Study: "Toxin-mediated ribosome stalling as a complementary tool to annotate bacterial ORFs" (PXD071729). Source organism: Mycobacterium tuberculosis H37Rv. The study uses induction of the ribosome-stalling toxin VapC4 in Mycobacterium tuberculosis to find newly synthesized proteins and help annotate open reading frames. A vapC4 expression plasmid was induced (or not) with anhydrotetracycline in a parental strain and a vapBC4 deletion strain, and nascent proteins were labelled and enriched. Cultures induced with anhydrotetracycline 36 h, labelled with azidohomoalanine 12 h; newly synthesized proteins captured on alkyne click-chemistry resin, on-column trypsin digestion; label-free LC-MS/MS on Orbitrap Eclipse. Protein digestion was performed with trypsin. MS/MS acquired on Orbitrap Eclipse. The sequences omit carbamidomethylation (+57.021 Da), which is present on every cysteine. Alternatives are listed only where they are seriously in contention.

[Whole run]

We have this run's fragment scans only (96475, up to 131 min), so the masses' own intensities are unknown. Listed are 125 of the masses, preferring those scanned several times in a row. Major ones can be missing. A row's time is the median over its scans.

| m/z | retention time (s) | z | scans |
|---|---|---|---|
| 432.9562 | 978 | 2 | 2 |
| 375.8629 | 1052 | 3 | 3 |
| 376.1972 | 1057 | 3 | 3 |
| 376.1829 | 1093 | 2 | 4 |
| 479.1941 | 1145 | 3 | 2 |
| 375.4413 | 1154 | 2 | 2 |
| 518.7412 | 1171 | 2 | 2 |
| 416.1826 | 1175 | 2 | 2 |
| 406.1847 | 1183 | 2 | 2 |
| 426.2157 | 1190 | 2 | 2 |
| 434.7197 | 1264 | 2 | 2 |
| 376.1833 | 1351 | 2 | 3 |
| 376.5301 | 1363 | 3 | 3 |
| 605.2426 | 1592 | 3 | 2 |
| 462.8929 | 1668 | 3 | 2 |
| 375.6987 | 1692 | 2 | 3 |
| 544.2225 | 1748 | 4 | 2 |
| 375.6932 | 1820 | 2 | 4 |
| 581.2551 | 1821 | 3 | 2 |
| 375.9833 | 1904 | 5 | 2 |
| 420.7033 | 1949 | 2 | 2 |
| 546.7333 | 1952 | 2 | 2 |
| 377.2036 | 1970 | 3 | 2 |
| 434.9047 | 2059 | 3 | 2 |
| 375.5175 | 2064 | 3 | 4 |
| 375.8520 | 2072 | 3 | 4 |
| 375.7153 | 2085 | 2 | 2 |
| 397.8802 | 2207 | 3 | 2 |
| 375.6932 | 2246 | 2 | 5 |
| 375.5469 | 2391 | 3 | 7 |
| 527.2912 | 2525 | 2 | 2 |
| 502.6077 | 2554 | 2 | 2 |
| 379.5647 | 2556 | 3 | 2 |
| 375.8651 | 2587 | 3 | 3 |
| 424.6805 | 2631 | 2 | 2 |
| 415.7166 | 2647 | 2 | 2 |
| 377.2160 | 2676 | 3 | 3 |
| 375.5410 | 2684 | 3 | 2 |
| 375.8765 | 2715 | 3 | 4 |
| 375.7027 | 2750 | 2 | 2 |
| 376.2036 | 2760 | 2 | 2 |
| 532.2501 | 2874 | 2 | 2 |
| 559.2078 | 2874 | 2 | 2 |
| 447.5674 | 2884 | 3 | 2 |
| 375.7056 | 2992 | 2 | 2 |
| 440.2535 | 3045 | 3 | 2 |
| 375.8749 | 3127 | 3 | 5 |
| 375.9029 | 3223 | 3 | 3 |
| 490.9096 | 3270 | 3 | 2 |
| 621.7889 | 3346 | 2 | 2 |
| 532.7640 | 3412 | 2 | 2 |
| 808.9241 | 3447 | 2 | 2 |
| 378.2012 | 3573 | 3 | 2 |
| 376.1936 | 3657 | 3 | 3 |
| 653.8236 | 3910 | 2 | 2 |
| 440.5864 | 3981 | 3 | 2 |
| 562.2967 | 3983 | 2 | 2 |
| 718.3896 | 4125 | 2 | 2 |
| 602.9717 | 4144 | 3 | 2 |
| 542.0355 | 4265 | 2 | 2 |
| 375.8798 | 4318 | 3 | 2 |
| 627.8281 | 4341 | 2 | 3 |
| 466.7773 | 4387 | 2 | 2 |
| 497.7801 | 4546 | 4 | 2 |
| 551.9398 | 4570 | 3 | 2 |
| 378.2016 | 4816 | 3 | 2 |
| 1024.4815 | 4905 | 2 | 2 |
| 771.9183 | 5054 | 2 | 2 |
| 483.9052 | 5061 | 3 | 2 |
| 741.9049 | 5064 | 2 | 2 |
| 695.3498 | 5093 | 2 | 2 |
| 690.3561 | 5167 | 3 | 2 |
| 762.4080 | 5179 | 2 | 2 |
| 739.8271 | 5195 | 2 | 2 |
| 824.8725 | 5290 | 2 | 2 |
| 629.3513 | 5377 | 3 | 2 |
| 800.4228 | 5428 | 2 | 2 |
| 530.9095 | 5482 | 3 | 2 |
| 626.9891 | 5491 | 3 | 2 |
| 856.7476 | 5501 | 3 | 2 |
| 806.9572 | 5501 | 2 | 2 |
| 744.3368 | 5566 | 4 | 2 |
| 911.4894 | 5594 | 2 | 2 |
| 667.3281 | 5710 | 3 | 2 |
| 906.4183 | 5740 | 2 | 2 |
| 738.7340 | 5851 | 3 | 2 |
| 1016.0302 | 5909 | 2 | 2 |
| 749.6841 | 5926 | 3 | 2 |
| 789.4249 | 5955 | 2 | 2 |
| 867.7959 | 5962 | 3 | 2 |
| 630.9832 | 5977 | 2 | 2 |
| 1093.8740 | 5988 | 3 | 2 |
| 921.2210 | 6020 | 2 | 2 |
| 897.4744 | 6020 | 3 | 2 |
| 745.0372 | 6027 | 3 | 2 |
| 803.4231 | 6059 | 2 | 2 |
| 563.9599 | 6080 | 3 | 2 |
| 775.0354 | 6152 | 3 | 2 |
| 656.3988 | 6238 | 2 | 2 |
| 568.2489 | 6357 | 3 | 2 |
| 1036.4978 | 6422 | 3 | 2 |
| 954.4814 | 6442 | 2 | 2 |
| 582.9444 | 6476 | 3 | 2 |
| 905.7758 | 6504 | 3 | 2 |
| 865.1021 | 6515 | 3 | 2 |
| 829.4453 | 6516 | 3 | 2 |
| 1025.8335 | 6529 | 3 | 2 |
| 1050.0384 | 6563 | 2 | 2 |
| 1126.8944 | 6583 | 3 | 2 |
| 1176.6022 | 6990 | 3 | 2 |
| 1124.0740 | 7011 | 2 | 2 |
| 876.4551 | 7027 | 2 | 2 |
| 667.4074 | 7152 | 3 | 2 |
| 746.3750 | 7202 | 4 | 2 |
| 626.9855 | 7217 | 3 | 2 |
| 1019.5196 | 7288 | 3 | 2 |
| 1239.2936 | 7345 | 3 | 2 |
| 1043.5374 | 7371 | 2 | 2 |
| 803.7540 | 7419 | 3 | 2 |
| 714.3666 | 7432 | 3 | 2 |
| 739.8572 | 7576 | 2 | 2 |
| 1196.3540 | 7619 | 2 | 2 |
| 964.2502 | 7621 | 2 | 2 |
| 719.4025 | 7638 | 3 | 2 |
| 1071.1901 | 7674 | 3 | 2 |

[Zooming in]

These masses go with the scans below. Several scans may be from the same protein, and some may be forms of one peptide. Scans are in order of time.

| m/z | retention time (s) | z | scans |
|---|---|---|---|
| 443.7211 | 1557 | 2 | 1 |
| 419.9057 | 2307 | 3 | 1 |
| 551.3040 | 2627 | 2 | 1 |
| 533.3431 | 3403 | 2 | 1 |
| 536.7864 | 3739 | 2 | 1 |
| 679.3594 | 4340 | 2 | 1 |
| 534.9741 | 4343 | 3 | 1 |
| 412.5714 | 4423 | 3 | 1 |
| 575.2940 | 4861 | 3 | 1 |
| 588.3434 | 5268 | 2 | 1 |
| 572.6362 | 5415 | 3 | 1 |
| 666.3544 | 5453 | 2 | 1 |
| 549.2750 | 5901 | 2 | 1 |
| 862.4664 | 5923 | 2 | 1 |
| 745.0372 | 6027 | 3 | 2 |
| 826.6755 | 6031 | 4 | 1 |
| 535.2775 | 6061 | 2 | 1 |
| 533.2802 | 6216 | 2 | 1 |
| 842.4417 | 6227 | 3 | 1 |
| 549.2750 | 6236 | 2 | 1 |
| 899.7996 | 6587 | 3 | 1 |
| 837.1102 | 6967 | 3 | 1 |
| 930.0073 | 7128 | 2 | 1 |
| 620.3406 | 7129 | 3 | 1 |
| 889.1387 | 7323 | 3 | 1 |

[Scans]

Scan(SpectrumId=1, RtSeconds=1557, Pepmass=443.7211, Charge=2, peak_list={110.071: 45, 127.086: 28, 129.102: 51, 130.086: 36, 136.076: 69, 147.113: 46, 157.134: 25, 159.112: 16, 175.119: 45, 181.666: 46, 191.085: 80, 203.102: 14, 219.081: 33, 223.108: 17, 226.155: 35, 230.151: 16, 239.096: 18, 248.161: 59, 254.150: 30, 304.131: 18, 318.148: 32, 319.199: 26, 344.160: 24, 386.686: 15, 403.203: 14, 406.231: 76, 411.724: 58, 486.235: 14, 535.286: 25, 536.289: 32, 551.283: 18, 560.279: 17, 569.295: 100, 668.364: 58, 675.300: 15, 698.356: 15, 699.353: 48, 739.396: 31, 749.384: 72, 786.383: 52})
What each peak is: y1-18 129.102 | y1-17 130.086 | imm Y 136.076 | y1 147.113 | a2 191.085 | b2 219.081 | y2-18 230.151 | y2 248.161 | b3-64 254.150 | b3 318.148 | y3 319.199 | y4 406.231 | precursor-64(2+) 411.724 | y5-18 551.283 | y5 569.295 | y6 668.364 | y7 739.396
Candidate sequences:
* M[Oxidation]AVYSATK	99%
Source protein: Possible ketoacyl reductase (Rv1544, Q10782)

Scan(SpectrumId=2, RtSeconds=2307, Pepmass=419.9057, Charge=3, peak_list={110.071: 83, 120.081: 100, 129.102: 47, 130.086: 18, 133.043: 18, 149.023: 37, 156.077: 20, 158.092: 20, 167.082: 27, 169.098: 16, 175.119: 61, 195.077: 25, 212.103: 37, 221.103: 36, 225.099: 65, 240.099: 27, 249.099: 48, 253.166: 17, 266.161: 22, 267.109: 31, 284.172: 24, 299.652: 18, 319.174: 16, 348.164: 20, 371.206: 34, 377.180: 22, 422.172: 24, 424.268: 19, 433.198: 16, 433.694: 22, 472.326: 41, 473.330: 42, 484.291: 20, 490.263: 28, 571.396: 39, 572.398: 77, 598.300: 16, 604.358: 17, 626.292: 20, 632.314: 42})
What each peak is: no ion series assigned
Candidate sequences: not identified

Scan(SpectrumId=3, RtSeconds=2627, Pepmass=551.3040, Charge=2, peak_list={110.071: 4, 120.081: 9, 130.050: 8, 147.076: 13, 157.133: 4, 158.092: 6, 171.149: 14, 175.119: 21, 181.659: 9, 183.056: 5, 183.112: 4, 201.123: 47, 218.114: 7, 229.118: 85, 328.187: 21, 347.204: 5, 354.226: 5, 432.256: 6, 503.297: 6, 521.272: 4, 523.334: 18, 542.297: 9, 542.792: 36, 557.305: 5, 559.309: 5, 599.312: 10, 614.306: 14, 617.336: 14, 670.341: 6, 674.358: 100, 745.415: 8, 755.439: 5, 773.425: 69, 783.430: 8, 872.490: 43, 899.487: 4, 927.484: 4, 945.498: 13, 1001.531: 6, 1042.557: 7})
What each peak is: y1-17 158.092 | y1 175.119 | y4 432.256 | y5 503.297 | precursor-18(2+) 542.297 | precursor-17(2+) 542.792 | b5 599.312 | b6 670.341 | y7 745.415 | a7 755.439 | b7 783.430 | a9 899.487 | b9 927.484 | y9 945.498
Candidate sequences:
* RAELEALGSR	99%
Source protein: Possible acyl-CoA dehydrogenase FadE36 (fadE36, O69727)
Probably co-isolated: VEVVGGNVATR, charge 2, m/z 550.81; its peaks: b2 229.118 | b3 328.187 | y3 347.204 | y6 617.336 | y7 674.358 | y8 773.425 | y9 872.490 | y10 1001.531

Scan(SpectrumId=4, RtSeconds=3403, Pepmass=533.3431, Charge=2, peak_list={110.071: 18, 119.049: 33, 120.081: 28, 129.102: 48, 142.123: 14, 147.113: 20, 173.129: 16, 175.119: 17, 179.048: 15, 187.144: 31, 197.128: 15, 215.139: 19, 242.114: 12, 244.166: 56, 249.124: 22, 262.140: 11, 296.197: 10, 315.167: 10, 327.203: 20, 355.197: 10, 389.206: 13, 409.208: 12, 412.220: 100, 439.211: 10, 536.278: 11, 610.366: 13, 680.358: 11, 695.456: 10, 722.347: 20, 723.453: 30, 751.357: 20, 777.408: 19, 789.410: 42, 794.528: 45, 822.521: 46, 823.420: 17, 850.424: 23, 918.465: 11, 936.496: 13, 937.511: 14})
What each peak is: y1-18 129.102 | y1 147.113 | y2 244.166 | b6 610.366 | a7 695.456 | b7 723.453 | a8 794.528 | b8 822.521
Candidate sequences:
* RTVVPGIVPK	90%
Source protein: Possible ketoacyl reductase (Rv1544, Q10782)

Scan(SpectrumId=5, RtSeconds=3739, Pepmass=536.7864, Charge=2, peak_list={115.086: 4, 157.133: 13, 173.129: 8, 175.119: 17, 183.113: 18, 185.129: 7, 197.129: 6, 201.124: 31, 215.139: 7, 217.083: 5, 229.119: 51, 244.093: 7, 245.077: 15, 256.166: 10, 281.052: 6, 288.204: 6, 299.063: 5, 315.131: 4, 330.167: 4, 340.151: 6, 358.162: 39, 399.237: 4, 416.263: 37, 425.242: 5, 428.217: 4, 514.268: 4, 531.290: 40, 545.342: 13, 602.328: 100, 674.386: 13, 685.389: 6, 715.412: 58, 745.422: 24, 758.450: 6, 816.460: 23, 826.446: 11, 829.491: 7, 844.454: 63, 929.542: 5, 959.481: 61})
What each peak is: internal-LA-28 157.133 | y1 175.119 | internal-LA 185.129 | a2 201.124 | internal-DE-28 217.083 | b2 229.119 | internal-DQ 244.093 | internal-DE 245.077 | y2 288.204 | internal-ADQ 315.131 | a3 330.167 | b3-18 340.151 | b3 358.162 | y3-17 399.237 | y3 416.263 | internal-LADQ 428.217 | y4-17 514.268 | y4 531.290 | y5 602.328 | y6 715.412 | y7-18 826.446 | y7 844.454 | y8 959.481
Candidate sequences:
* LDELADQLR	99%
Source protein: Possible ketoacyl reductase (Rv1544, Q10782)
Probably co-isolated: AALAAEGITVR, charge 2, m/z 536.31; its peaks: b3 256.166 | y5 545.342 | y6 674.386 | y7 745.422 | y8 816.460 | y9 929.542

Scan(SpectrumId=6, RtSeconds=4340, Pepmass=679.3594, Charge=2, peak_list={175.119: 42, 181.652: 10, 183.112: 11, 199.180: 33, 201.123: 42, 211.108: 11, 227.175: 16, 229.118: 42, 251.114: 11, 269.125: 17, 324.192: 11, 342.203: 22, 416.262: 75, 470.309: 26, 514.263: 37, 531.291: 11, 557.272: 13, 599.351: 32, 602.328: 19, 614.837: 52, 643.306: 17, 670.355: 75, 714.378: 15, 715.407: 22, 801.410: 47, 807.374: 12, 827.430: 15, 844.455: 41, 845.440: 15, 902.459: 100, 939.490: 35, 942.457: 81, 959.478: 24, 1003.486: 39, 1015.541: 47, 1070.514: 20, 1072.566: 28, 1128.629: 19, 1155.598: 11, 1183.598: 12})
Compared with scan 5, this peptide measures about 285.15 Da heavier. Recurring here: scan 5's y1, y3, y4, y5, y6, y7 and y8. Moved by the same mass: scan 5's b2 to 514.263 (b4 here), b3 to 643.306 (b5 here).
What each peak is: y1 175.119 | b2-17 269.125 | y3 416.262 | b4 514.263 | y4 531.291 | y5 602.328 | y10(2+) 614.837 | b5 643.306 | precursor-18(2+) 670.355 | y6 715.407 | b7 827.430 | y7 844.455 | b8 942.457 | y8 959.478 | b9 1070.514 | y9 1072.566 | a10 1155.598 | b10 1183.598
Candidate sequences:
* ERLDELADQLR	99%
Source protein: Possible ketoacyl reductase (Rv1544, Q10782)
Probably co-isolated: EVLLTSDEPVVR, charge 2, m/z 678.87; its peaks: b2 229.118 | b3 342.203 | y4 470.309 | y5 599.351 | y6 714.378 | y7 801.410 | y8 902.459 | y9 1015.541 | y10 1128.629

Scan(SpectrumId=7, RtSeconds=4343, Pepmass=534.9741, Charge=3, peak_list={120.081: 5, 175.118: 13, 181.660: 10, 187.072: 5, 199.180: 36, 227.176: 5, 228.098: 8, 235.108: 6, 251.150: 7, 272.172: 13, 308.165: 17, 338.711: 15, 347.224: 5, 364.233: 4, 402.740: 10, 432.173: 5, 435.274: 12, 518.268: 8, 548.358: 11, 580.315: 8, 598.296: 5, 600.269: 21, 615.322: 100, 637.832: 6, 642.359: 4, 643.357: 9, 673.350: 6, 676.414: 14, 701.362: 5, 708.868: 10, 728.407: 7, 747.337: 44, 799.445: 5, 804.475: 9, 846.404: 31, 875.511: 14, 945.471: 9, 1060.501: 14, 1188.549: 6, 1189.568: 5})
What each peak is: y1 175.118 | b2 251.150 | y5(2+) 308.165 | b6(2+) 338.711 | b3 364.233 | b7(2+) 402.740 | b4 435.274 | y4 518.268 | b5 548.358 | y5-17 598.296 | y5 615.322 | b6 676.414 | y6 728.407 | y7 799.445 | b7 804.475 | b8 875.511
Candidate sequences:
* LHLALQQAIPQQSR	99%
Source protein: Possible acyl-CoA dehydrogenase FadE36 (fadE36, O69727)
Probably co-isolated: LISTGADVVFGCHAR, charge 3, m/z 534.94; its peaks: b2 227.176 | y5 600.269 | y6 747.337 | y7 846.404 | y8 945.471 | y9 1060.501

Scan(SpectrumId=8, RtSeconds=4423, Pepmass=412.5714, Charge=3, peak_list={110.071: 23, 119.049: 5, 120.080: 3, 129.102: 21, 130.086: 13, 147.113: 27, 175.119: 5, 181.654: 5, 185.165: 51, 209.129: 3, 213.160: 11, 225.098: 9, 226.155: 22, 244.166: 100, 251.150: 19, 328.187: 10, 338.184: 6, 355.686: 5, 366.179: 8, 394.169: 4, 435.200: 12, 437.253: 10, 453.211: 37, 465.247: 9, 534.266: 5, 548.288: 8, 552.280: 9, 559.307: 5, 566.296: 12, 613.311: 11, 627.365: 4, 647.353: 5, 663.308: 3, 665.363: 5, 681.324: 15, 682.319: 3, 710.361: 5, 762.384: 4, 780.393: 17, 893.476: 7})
What each peak is: imm H 110.071 | y1-18 129.102 | y1-17 130.086 | y1 147.113 | a2 185.165 | b2 213.160 | internal-HS 225.098 | y2-18 226.155 | y2 244.166 | internal-LH 251.150 | internal-LVD 328.187 | internal-LHS 338.184 | internal-DLH 366.179 | internal-DLHS 453.211 | internal-VDLH 465.247 | y5 559.307
Candidate sequences:
* VLVDLHSIDPK	90%
Source protein: Possible acyl-CoA dehydrogenase FadE36 (fadE36, O69727)

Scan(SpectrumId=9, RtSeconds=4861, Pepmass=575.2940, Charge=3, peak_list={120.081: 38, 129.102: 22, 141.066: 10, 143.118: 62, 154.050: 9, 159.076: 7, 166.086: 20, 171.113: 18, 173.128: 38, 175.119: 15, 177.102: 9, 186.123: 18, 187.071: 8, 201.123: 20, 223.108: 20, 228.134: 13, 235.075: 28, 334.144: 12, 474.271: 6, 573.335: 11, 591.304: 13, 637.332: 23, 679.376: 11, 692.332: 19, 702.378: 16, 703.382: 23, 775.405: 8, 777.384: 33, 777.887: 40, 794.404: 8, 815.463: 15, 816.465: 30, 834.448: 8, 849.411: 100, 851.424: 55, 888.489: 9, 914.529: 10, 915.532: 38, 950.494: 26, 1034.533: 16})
What each peak is: imm F 120.081 | a2 143.118 | b2 171.113 | y1 175.119 | b3 228.134 | y10(2+) 591.304 | y5 637.332 | y12(2+) 692.332 | y14(2+) 777.384 | y14(2+)+i 777.887 | y7 849.411 | y9 1034.533
Candidate sequences:
* AVGLSDFGKPDGYLER	99%
Source protein: Possible acyl-CoA dehydrogenase FadE36 (fadE36, O69727)
Probably co-isolated: SM[Oxidation]VLEVLEGR, charge 2, m/z 574.80; its peaks: b2 235.075 | b3 334.144 | y4 474.271 | y5 573.335 | y6 702.378 | y7 815.463 | y8 914.529

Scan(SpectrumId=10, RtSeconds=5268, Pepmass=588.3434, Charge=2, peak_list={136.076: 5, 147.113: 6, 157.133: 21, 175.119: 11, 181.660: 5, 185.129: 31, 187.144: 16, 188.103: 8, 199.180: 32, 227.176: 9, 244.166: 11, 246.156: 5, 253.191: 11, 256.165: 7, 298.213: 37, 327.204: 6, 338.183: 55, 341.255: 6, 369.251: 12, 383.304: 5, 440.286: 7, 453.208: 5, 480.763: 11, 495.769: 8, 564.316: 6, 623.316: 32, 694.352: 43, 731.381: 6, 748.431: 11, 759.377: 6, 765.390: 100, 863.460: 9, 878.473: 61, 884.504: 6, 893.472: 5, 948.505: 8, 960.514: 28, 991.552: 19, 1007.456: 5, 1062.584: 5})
What each peak is: imm Y 136.076 | a2 157.133 | y1 175.119 | b2 185.129 | internal-II-28 199.180 | internal-II 227.176 | internal-IAA 256.165 | b3 298.213 | y2 338.183 | internal-AIIA 369.251 | y3 453.208 | y5 623.316 | y6 694.352 | y7 765.390 | y8 878.473 | y9 991.552
Candidate sequences:
* LAIIAAGIDYR	99%
Source protein: Possible acyl-CoA dehydrogenase FadE36 (fadE36, O69727)
Probably co-isolated: NTPDALEFIR, charge 2, m/z 588.31; its peaks: y4 564.316 | y6 748.431 | y7 863.460 | y8 960.514

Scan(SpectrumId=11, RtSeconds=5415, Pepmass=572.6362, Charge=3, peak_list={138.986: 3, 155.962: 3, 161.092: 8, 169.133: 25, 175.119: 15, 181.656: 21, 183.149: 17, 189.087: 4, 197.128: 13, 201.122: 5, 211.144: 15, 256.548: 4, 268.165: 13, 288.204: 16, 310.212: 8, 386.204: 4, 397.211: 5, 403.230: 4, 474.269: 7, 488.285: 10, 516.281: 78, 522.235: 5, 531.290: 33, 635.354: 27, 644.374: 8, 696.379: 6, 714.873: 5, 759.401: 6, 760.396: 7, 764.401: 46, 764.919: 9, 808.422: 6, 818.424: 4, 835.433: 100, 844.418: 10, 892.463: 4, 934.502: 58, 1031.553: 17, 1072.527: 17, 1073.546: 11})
What each peak is: a2 161.092 | y1 175.119 | b2 189.087 | y3-17 386.204 | y3 403.230 | y4 474.269 | y5 531.290 | y6 644.374 | y13(2+) 714.873 | y7 759.401 | b8 844.418 | b10 1072.527
Candidate sequences:
* TSVDRLDGLDLGALDR	99%
Source protein: Possible acyl-CoA dehydrogenase FadE36 (fadE36, O69727)
Probably co-isolated: LPVAEFAELR, charge 2, m/z 572.82; its peaks: b2 211.144 | y2 288.204 | b3 310.212 | y4 488.285 | y5 635.354 | y7 835.433 | y8 934.502 | y9 1031.553

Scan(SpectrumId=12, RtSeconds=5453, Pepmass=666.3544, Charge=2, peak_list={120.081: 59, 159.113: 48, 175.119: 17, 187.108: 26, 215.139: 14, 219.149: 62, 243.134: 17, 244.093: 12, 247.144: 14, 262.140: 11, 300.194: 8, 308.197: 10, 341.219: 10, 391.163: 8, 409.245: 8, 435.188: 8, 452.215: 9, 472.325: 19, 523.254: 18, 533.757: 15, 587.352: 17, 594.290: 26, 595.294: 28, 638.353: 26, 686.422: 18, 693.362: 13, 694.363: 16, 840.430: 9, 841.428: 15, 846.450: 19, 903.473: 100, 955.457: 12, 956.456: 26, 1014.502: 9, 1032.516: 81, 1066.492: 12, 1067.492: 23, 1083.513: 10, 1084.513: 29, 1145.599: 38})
What each peak is: a2 159.113 | y1 175.119 | b2 187.108 | internal-IE-28 215.139 | internal-IE 243.134 | b3 300.194 | y4 472.325 | y5 587.352 | y6 686.422 | y7 846.450 | y8 903.473 | y9-18 1014.502 | y9 1032.516 | y10 1145.599
Candidate sequences:
* SVIEGCVDALIR	99%
Source protein: Possible acyl-CoA dehydrogenase FadE36 (fadE36, O69727)

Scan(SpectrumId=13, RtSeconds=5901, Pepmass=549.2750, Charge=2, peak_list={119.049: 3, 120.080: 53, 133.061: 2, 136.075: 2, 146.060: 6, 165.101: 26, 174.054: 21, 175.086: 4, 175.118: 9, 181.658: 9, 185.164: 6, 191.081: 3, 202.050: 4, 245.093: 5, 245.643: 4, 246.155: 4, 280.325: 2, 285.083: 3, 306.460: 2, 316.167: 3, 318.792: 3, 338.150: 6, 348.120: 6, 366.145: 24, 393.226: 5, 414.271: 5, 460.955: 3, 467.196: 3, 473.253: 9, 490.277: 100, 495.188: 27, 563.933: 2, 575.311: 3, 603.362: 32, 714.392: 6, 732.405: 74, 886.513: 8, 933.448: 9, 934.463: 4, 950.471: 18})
What each peak is: imm F 120.080 | y1 175.118 | y4(2+) 245.643 | y2 246.155 | internal-PFA 316.167 | a2 338.150 | internal-W[Dioxidation]E 348.120 | b2 366.145 | y3 393.226 | a3 467.196 | y4-17 473.253 | y4 490.277 | b3 495.188 | y5 603.362 | y6-18 714.392 | y6 732.405 | y7-17 933.448 | y7 950.471
Candidate sequences:
* FW[Dioxidation]ELPFAR	90%
Source protein: Possible ketoacyl reductase (Rv1544, Q10782)

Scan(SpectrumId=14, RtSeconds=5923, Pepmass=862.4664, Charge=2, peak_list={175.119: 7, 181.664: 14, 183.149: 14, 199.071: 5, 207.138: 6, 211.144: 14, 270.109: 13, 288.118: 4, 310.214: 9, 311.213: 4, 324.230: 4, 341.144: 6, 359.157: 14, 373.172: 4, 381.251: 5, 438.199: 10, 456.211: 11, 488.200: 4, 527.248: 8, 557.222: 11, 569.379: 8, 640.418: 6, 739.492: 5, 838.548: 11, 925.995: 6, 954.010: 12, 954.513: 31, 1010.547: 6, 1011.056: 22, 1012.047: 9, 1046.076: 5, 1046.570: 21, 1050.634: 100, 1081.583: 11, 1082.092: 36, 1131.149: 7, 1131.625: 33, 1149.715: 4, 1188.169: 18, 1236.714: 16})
What each peak is: y1 175.119 | internal-PL-28 183.149 | b2-18 199.071 | internal-PL 211.144 | b3-18 270.109 | b3 288.118 | internal-PLI 324.230 | b4-18 341.144 | b4 359.157 | internal-TAAE 373.172 | internal-VAPL 381.251 | b5 488.200 | b6-18 557.222 | y5 569.379 | y6 640.418 | y7 739.492 | y8 838.548 | y10 1050.634 | y11 1149.715 | y12 1236.714
Candidate sequences:
* DTAAESVPDVVAPLIAR	99%
Source protein: Possible acyl-CoA dehydrogenase FadE36 (fadE36, O69727)

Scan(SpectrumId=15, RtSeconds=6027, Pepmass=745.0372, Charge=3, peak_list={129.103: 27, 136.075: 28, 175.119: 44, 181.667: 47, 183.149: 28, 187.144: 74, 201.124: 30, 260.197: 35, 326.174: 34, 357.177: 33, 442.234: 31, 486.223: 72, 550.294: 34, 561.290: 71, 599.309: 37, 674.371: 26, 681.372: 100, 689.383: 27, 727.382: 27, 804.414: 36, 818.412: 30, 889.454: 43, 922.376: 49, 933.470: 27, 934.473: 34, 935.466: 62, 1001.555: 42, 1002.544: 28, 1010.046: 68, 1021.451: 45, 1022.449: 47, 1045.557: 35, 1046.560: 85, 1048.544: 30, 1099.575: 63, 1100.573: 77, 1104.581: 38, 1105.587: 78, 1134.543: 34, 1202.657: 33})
What each peak is: y1 175.119 | y10(2+) 550.294 | y8 889.454 | b8 922.376 | y9 1002.544 | b9 1021.451 | b9+i 1022.449 | y10 1099.575 | y10+i 1100.573 | b10 1134.543
Candidate sequences:
* [Gln->pyro-Glu]-QEHCVGVEVLPLDLADTQAR	90%
Source protein: Possible ketoacyl reductase (Rv1544, Q10782)

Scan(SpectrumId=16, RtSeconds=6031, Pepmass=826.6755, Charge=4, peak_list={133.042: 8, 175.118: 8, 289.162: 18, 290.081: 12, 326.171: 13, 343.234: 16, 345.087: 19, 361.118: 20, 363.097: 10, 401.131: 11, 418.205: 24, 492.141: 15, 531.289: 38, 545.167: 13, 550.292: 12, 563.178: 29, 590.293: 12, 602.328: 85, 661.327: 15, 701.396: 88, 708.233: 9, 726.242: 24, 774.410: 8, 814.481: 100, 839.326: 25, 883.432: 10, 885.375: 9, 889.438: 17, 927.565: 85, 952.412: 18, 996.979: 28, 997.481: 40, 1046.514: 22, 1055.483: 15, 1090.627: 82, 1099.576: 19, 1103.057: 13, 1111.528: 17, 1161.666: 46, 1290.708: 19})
Relative to scan 15, this peptide measures about 1070.58 Da heavier. Recurring here: that scan's y1, y8, y10 and y10(2+).
What each peak is: imm C(cam) 133.042 | y1 175.118 | y10(2+) 550.292 | y5 590.293 | y6 661.327 | y7 774.410 | y8 889.438 | b17(2+) 996.979 | b17(2+)+i 997.481 | b18(2+) 1046.514 | y10 1099.576 | b19(2+) 1103.057
Candidate sequences:
* LDELADQLRQEHCVGVEVLPLDLADTQAR	90%
Source protein: Possible ketoacyl reductase (Rv1544, Q10782)
Probably co-isolated: DSCEAYLLVALENR, charge 2, m/z 826.90; its peaks: y2 289.162 | b3 363.097 | y3 418.205 | b4 492.141 | y4 531.289 | b5 563.178 | y5 602.328 | y6 701.396 | b6 726.242 | y7 814.481 | b7 839.326 | y8 927.565 | b8 952.412 | y9 1090.627 | y10 1161.666 | y11 1290.708

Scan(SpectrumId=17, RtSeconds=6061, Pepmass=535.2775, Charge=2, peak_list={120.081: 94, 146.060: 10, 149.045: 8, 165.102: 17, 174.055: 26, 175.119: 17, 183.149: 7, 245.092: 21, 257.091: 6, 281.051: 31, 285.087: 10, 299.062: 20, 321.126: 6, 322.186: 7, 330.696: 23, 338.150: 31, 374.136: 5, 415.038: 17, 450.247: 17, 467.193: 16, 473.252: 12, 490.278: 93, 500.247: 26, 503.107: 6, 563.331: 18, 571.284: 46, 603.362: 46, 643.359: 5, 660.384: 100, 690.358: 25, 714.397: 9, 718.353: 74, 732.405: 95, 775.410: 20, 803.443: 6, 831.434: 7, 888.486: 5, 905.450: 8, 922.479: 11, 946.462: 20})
Relative to scan 13, the neutral mass is about 27.99 Da lighter. Shared peaks include scan 13's y1, y4, y5 and y6. Moved by the same mass: scan 13's b2 to 338.150, b3 to 467.193, y7 to 922.479.
What each peak is: imm F 120.081 | y1 175.119 | b2 338.150 | b3 467.193 | y4-17 473.252 | y4 490.278 | y5 603.362 | y6-18 714.397 | y6 732.405 | y7-17 905.450 | y7 922.479
Candidate sequences:
* FW[Trp->Kynurenin]ELPFAR	90%
Source protein: Possible ketoacyl reductase (Rv1544, Q10782)

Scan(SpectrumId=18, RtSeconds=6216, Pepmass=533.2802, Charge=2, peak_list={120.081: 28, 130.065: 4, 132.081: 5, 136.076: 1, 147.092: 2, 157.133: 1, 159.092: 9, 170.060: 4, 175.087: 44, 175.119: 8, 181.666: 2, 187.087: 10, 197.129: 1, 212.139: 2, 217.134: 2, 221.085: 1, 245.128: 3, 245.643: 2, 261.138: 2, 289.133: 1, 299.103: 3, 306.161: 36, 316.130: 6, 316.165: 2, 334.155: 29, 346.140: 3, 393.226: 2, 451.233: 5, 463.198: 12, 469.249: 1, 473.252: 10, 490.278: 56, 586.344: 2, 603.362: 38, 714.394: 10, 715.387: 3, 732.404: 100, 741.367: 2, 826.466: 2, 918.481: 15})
Compared with scan 17, the neutral mass is about 3.99 Da lighter. Recurring here: scan 17's y1, y4, y5 and y6. Moved by the same mass: that scan's b2 to 334.155, b3 to 463.198, y7 to 918.481.
What each peak is: imm F 120.081 | imm W 159.092 | y1 175.119 | internal-PF-28 217.134 | internal-PF 245.128 | y4(2+) 245.643 | a2 306.161 | internal-WE 316.130 | internal-PFA 316.165 | b2 334.155 | y3 393.226 | y7-17(2+) 451.233 | b3 463.198 | y4-17 473.252 | y4 490.278 | y5 603.362 | y6-18 714.394 | y6 732.404 | y7 918.481
Candidate sequences:
* FWELPFAR	99%
Source protein: Possible ketoacyl reductase (Rv1544, Q10782)

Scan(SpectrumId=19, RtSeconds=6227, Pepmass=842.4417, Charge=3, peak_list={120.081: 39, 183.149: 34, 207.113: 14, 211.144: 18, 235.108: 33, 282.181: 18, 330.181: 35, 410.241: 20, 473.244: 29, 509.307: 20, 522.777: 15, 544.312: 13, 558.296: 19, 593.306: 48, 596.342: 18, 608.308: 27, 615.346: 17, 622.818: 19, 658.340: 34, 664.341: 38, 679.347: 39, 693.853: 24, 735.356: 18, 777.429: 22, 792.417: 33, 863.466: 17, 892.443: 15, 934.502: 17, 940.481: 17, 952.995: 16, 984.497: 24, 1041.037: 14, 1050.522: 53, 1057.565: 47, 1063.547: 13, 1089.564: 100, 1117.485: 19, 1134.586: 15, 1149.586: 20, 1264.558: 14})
What each peak is: imm F 120.081 | internal-IP-28 183.149 | a2 207.113 | internal-IP 211.144 | b2 235.108 | internal-PLA 282.181 | b3-18 330.181 | internal-PLAQ 410.241 | internal-PLAQV 509.307 | y6-64 544.312 | internal-PLAQVS 596.342 | y6 608.308 | y7-64 615.346 | y7 679.347 | y9 863.466 | y10 934.502 | y20(2+) 984.497 | y21(2+) 1041.037 | y22-64(2+) 1057.565 | y11 1063.547 | y22(2+) 1089.564 | y12 1134.586
Candidate sequences:
* FSIPLAQVSPHDVAEAAIAGM[Oxidation]LSGK	90%
Source protein: Possible ketoacyl reductase (Rv1544, Q10782)

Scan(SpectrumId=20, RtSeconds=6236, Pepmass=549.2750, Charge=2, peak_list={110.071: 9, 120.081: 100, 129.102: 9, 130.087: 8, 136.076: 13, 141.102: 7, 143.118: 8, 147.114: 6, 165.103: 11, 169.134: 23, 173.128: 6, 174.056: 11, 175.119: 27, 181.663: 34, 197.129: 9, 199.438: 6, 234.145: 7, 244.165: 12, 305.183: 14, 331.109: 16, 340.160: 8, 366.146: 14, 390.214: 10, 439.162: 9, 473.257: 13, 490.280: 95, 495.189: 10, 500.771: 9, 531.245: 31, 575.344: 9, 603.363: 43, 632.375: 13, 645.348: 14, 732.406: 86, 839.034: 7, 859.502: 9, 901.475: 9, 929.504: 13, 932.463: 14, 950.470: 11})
The same precursor as scan 13, but 6 min later. Recurring here: scan 13's b2, b3, y1, y4, y5, y6 and y7.
What each peak is: imm F 120.081 | y1 175.119 | b2 366.146 | y4-17 473.257 | y4 490.280 | b3 495.189 | y5 603.363 | y6 732.406 | y7-18 932.463 | y7 950.470
Candidate sequences:
* FW[Dioxidation]ELPFAR	90%
Source protein: Possible ketoacyl reductase (Rv1544, Q10782)

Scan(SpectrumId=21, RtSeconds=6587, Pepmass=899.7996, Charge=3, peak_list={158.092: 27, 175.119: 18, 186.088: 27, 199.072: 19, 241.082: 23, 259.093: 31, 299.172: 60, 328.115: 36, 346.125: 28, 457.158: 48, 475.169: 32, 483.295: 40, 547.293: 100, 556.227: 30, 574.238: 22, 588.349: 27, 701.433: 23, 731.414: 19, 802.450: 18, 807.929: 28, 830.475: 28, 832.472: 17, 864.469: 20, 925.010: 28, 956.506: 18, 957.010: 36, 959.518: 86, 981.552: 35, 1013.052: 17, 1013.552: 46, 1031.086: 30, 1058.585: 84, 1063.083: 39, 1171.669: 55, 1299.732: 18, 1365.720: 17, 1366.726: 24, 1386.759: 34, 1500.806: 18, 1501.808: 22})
What each peak is: b2-18 199.072 | b3-18 328.115 | b3 346.125 | b4-18 457.158 | b4 475.169 | y5-64 483.295 | y5 547.293 | b5-18 556.227 | b5 574.238 | y7 731.414 | y8 802.450 | y18(2+) 956.506 | y18(2+)+i 957.010 | y19(2+) 1013.052 | y13-64 1365.720 | y13-64+i 1366.726
Candidate sequences:
* ESEEVVLNALALM[Oxidation]ELTHAALPGM[Oxidation]VK	90%
Source protein: Possible ketoacyl reductase (Rv1544, Q10782)
Probably co-isolated: NALNSQLVEELTQAIR, charge 2, m/z 899.99; its peaks: y1 175.119 | b2 186.088 | b3 299.172 | y5 588.349 | y6 701.433 | y7 830.475 | y8 959.518 | y9 1058.585 | y10 1171.669 | y11 1299.732 | y12 1386.759 | y13 1500.806

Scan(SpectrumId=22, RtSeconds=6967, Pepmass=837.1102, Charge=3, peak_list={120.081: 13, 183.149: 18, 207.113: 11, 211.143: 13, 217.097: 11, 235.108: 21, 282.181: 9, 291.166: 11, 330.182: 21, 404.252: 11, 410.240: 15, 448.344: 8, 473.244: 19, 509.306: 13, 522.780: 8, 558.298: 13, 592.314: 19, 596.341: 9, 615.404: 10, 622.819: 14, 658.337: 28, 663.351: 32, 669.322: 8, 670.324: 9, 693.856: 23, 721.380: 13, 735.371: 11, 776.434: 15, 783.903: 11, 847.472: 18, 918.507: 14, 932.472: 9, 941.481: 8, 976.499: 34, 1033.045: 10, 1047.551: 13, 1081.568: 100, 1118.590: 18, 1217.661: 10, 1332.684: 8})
Against scan 19, the neutral mass is about 15.99 Da lighter. The peaks in common include scan 19's b2. Shifted by that mass: scan 19's y6 to 592.314, y7 to 663.351, y9 to 847.472, y10 to 918.507, y11 to 1047.551.
What each peak is: imm F 120.081 | internal-IP-28 183.149 | a2 207.113 | internal-IP 211.143 | b2-18 217.097 | b2 235.108 | internal-PLA 282.181 | y3 291.166 | b3-18 330.182 | y4 404.252 | internal-PLAQ 410.240 | internal-PLAQV 509.306 | y6 592.314 | internal-PLAQVS 596.341 | y14-17(2+) 658.337 | y7 663.351 | y22(3+) 721.380 | y15(2+) 735.371 | y8 776.434 | y16(2+) 783.903 | y9 847.472 | y10 918.507 | y19-17(2+) 932.472 | y20(2+) 976.499 | y21(2+) 1033.045 | y11 1047.551 | y22(2+) 1081.568 | y12 1118.590 | y13 1217.661 | y14 1332.684
Candidate sequences:
* FSIPLAQVSPHDVAEAAIAGMLSGK	99%
Source protein: Possible ketoacyl reductase (Rv1544, Q10782)

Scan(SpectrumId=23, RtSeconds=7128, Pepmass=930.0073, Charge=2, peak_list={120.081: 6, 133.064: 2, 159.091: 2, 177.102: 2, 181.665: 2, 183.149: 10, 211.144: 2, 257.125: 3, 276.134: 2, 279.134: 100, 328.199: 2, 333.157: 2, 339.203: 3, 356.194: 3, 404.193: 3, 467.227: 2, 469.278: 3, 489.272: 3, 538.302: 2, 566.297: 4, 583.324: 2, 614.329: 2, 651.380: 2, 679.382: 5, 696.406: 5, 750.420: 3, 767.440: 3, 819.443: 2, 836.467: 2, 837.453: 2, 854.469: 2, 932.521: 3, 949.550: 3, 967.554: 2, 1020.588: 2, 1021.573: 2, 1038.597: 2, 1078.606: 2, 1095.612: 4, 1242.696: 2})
What each peak is: imm F 120.081 | internal-PI-28 183.149 | internal-PI 211.144 | b4 257.125 | internal-FQ 276.134 | y2 279.134 | a5 328.199 | internal-GFQ 333.157 | internal-QPI 339.203 | b5 356.194 | internal-AGFQ 404.193 | b6 469.278 | y4 489.272 | b7-17 566.297 | b7 583.324 | b8-17 679.382 | b8 696.406 | b9-17 750.420 | b9 767.440 | b10-18 836.467 | b10-17 837.453 | b10 854.469 | b11-18 949.550 | b11 967.554 | b12-18 1020.588 | b12-17 1021.573 | b12 1038.597 | b13 1095.612 | b14 1242.696
Candidate sequences:
* GAGAVLNIASIAGFQPIPY	99%
Source protein: Possible ketoacyl reductase (Rv1544, Q10782)

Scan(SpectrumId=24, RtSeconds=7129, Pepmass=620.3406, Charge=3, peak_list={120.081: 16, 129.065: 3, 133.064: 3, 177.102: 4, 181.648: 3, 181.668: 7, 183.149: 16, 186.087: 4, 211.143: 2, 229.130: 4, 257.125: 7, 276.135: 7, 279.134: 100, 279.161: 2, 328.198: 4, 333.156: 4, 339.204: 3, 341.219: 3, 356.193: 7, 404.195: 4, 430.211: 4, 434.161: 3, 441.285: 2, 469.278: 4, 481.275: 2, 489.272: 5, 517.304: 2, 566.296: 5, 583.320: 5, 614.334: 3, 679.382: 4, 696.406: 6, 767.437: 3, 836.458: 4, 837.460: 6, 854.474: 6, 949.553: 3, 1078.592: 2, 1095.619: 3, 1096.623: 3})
The same neutral mass as scan 23, at another charge and at about the same time. The peaks in common include that scan's b6, b7, b8, b9, b10, b13, y2 and y4.
What each peak is: imm F 120.081 | b2 129.065 | internal-PI-28 183.149 | b3 186.087 | internal-PI 211.143 | a4 229.130 | b4 257.125 | internal-FQ 276.135 | y2 279.134 | a5 328.198 | internal-GFQ 333.156 | internal-QPI 339.204 | internal-LNI 341.219 | b5 356.193 | internal-AGFQ 404.195 | internal-GFQP 430.211 | a6 441.285 | b6 469.278 | y4 489.272 | b7-17 566.296 | b7 583.320 | precursor-18(3+) 614.334 | b8-17 679.382 | b8 696.406 | b9 767.437 | b10-18 836.458 | b10 854.474 | b11-18 949.553 | b13-17 1078.592 | b13 1095.619 | b13+i 1096.623
Candidate sequences:
* GAGAVLNIASIAGFQPIPY	99%
Source protein: Possible ketoacyl reductase (Rv1544, Q10782)

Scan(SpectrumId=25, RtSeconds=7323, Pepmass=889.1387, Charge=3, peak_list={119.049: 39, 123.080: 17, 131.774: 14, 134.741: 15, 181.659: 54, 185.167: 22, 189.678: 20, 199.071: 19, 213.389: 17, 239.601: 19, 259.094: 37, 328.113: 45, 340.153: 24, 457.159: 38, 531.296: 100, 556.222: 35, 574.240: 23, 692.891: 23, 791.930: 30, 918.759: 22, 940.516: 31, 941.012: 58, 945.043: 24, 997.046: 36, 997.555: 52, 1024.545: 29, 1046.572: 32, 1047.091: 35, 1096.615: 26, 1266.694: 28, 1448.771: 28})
Relative to scan 21, this peptide measures about 31.98 Da lighter. Shared peaks include that scan's b5. Shifted by that mass, divided by the ion's charge: that scan's y18(2+) to 940.516, y19(2+) to 997.046.
What each peak is: b2-18 199.071 | internal-EE 259.094 | b3-18 328.113 | b4-18 457.159 | y5 531.296 | b5-18 556.222 | b5 574.240 | y18(2+) 940.516 | y18(2+)+i 941.012 | y19(2+) 997.046 | y19(2+)+i 997.555 | y10 1024.545 | y20(2+) 1046.572 | y12 1266.694
Candidate sequences:
* ESEEVVLNALALMELTHAALPGMVK	90%
Source protein: Possible ketoacyl reductase (Rv1544, Q10782)

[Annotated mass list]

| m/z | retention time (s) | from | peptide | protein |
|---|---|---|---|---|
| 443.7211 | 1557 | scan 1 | M[Oxidation]AVYSATK | Possible ketoacyl reductase (Q10782) |
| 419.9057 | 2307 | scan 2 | unknown | - |
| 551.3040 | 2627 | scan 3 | RAELEALGSR | fadE36 |
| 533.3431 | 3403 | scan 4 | RTVVPGIVPK | Possible ketoacyl reductase (Q10782) |
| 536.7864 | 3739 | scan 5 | LDELADQLR | Possible ketoacyl reductase (Q10782) |
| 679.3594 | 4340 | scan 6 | ERLDELADQLR | Possible ketoacyl reductase (Q10782) |
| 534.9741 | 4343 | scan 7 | LHLALQQAIPQQSR | fadE36 |
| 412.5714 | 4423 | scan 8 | VLVDLHSIDPK | fadE36 |
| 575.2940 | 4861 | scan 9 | AVGLSDFGKPDGYLER | fadE36 |
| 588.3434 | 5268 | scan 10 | LAIIAAGIDYR | fadE36 |
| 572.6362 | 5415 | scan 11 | TSVDRLDGLDLGALDR | fadE36 |
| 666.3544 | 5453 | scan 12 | SVIEGCVDALIR | fadE36 |
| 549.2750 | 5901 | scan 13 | FW[Dioxidation]ELPFAR | Possible ketoacyl reductase (Q10782) |
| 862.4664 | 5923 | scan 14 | DTAAESVPDVVAPLIAR | fadE36 |
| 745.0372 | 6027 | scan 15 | [Gln->pyro-Glu]-QEHCVGVEVLPLDLADTQAR | Possible ketoacyl reductase (Q10782) |
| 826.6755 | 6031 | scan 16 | LDELADQLRQEHCVGVEVLPLDLADTQAR | Possible ketoacyl reductase (Q10782) |
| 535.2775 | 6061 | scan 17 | FW[Trp->Kynurenin]ELPFAR | Possible ketoacyl reductase (Q10782) |
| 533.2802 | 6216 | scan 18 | FWELPFAR | Possible ketoacyl reductase (Q10782) |
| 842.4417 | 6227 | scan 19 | FSIPLAQVSPHDVAEAAIAGM[Oxidation]LSGK | Possible ketoacyl reductase (Q10782) |
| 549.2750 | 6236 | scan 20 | FW[Dioxidation]ELPFAR | Possible ketoacyl reductase (Q10782) |
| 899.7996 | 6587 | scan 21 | ESEEVVLNALALM[Oxidation]ELTHAALPGM[Oxidation]VK | Possible ketoacyl reductase (Q10782) |
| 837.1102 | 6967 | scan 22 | FSIPLAQVSPHDVAEAAIAGMLSGK | Possible ketoacyl reductase (Q10782) |
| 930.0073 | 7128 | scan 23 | GAGAVLNIASIAGFQPIPY | Possible ketoacyl reductase (Q10782) |
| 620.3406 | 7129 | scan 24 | GAGAVLNIASIAGFQPIPY | Possible ketoacyl reductase (Q10782) |
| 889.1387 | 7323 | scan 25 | ESEEVVLNALALMELTHAALPGMVK | Possible ketoacyl reductase (Q10782) |

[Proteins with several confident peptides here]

- Scans 1, 4, 5, 6, 13, 15, 16, 17, 18, 19, 20, 21, 22, 23, 24 and 25: 10 peptides of Possible ketoacyl reductase (Rv1544, Q10782). These scans cover residues 44-74, 101-133, 135-161 and 203-237 of its 267 residues.
- Scans 3, 7, 8, 9, 10, 11, 12 and 14: 8 peptides of Possible acyl-CoA dehydrogenase FadE36 (fadE36, O69727). These scans cover residues 2-17, 118-166, 192-205, 304-314 and 325-341 of its 351 residues.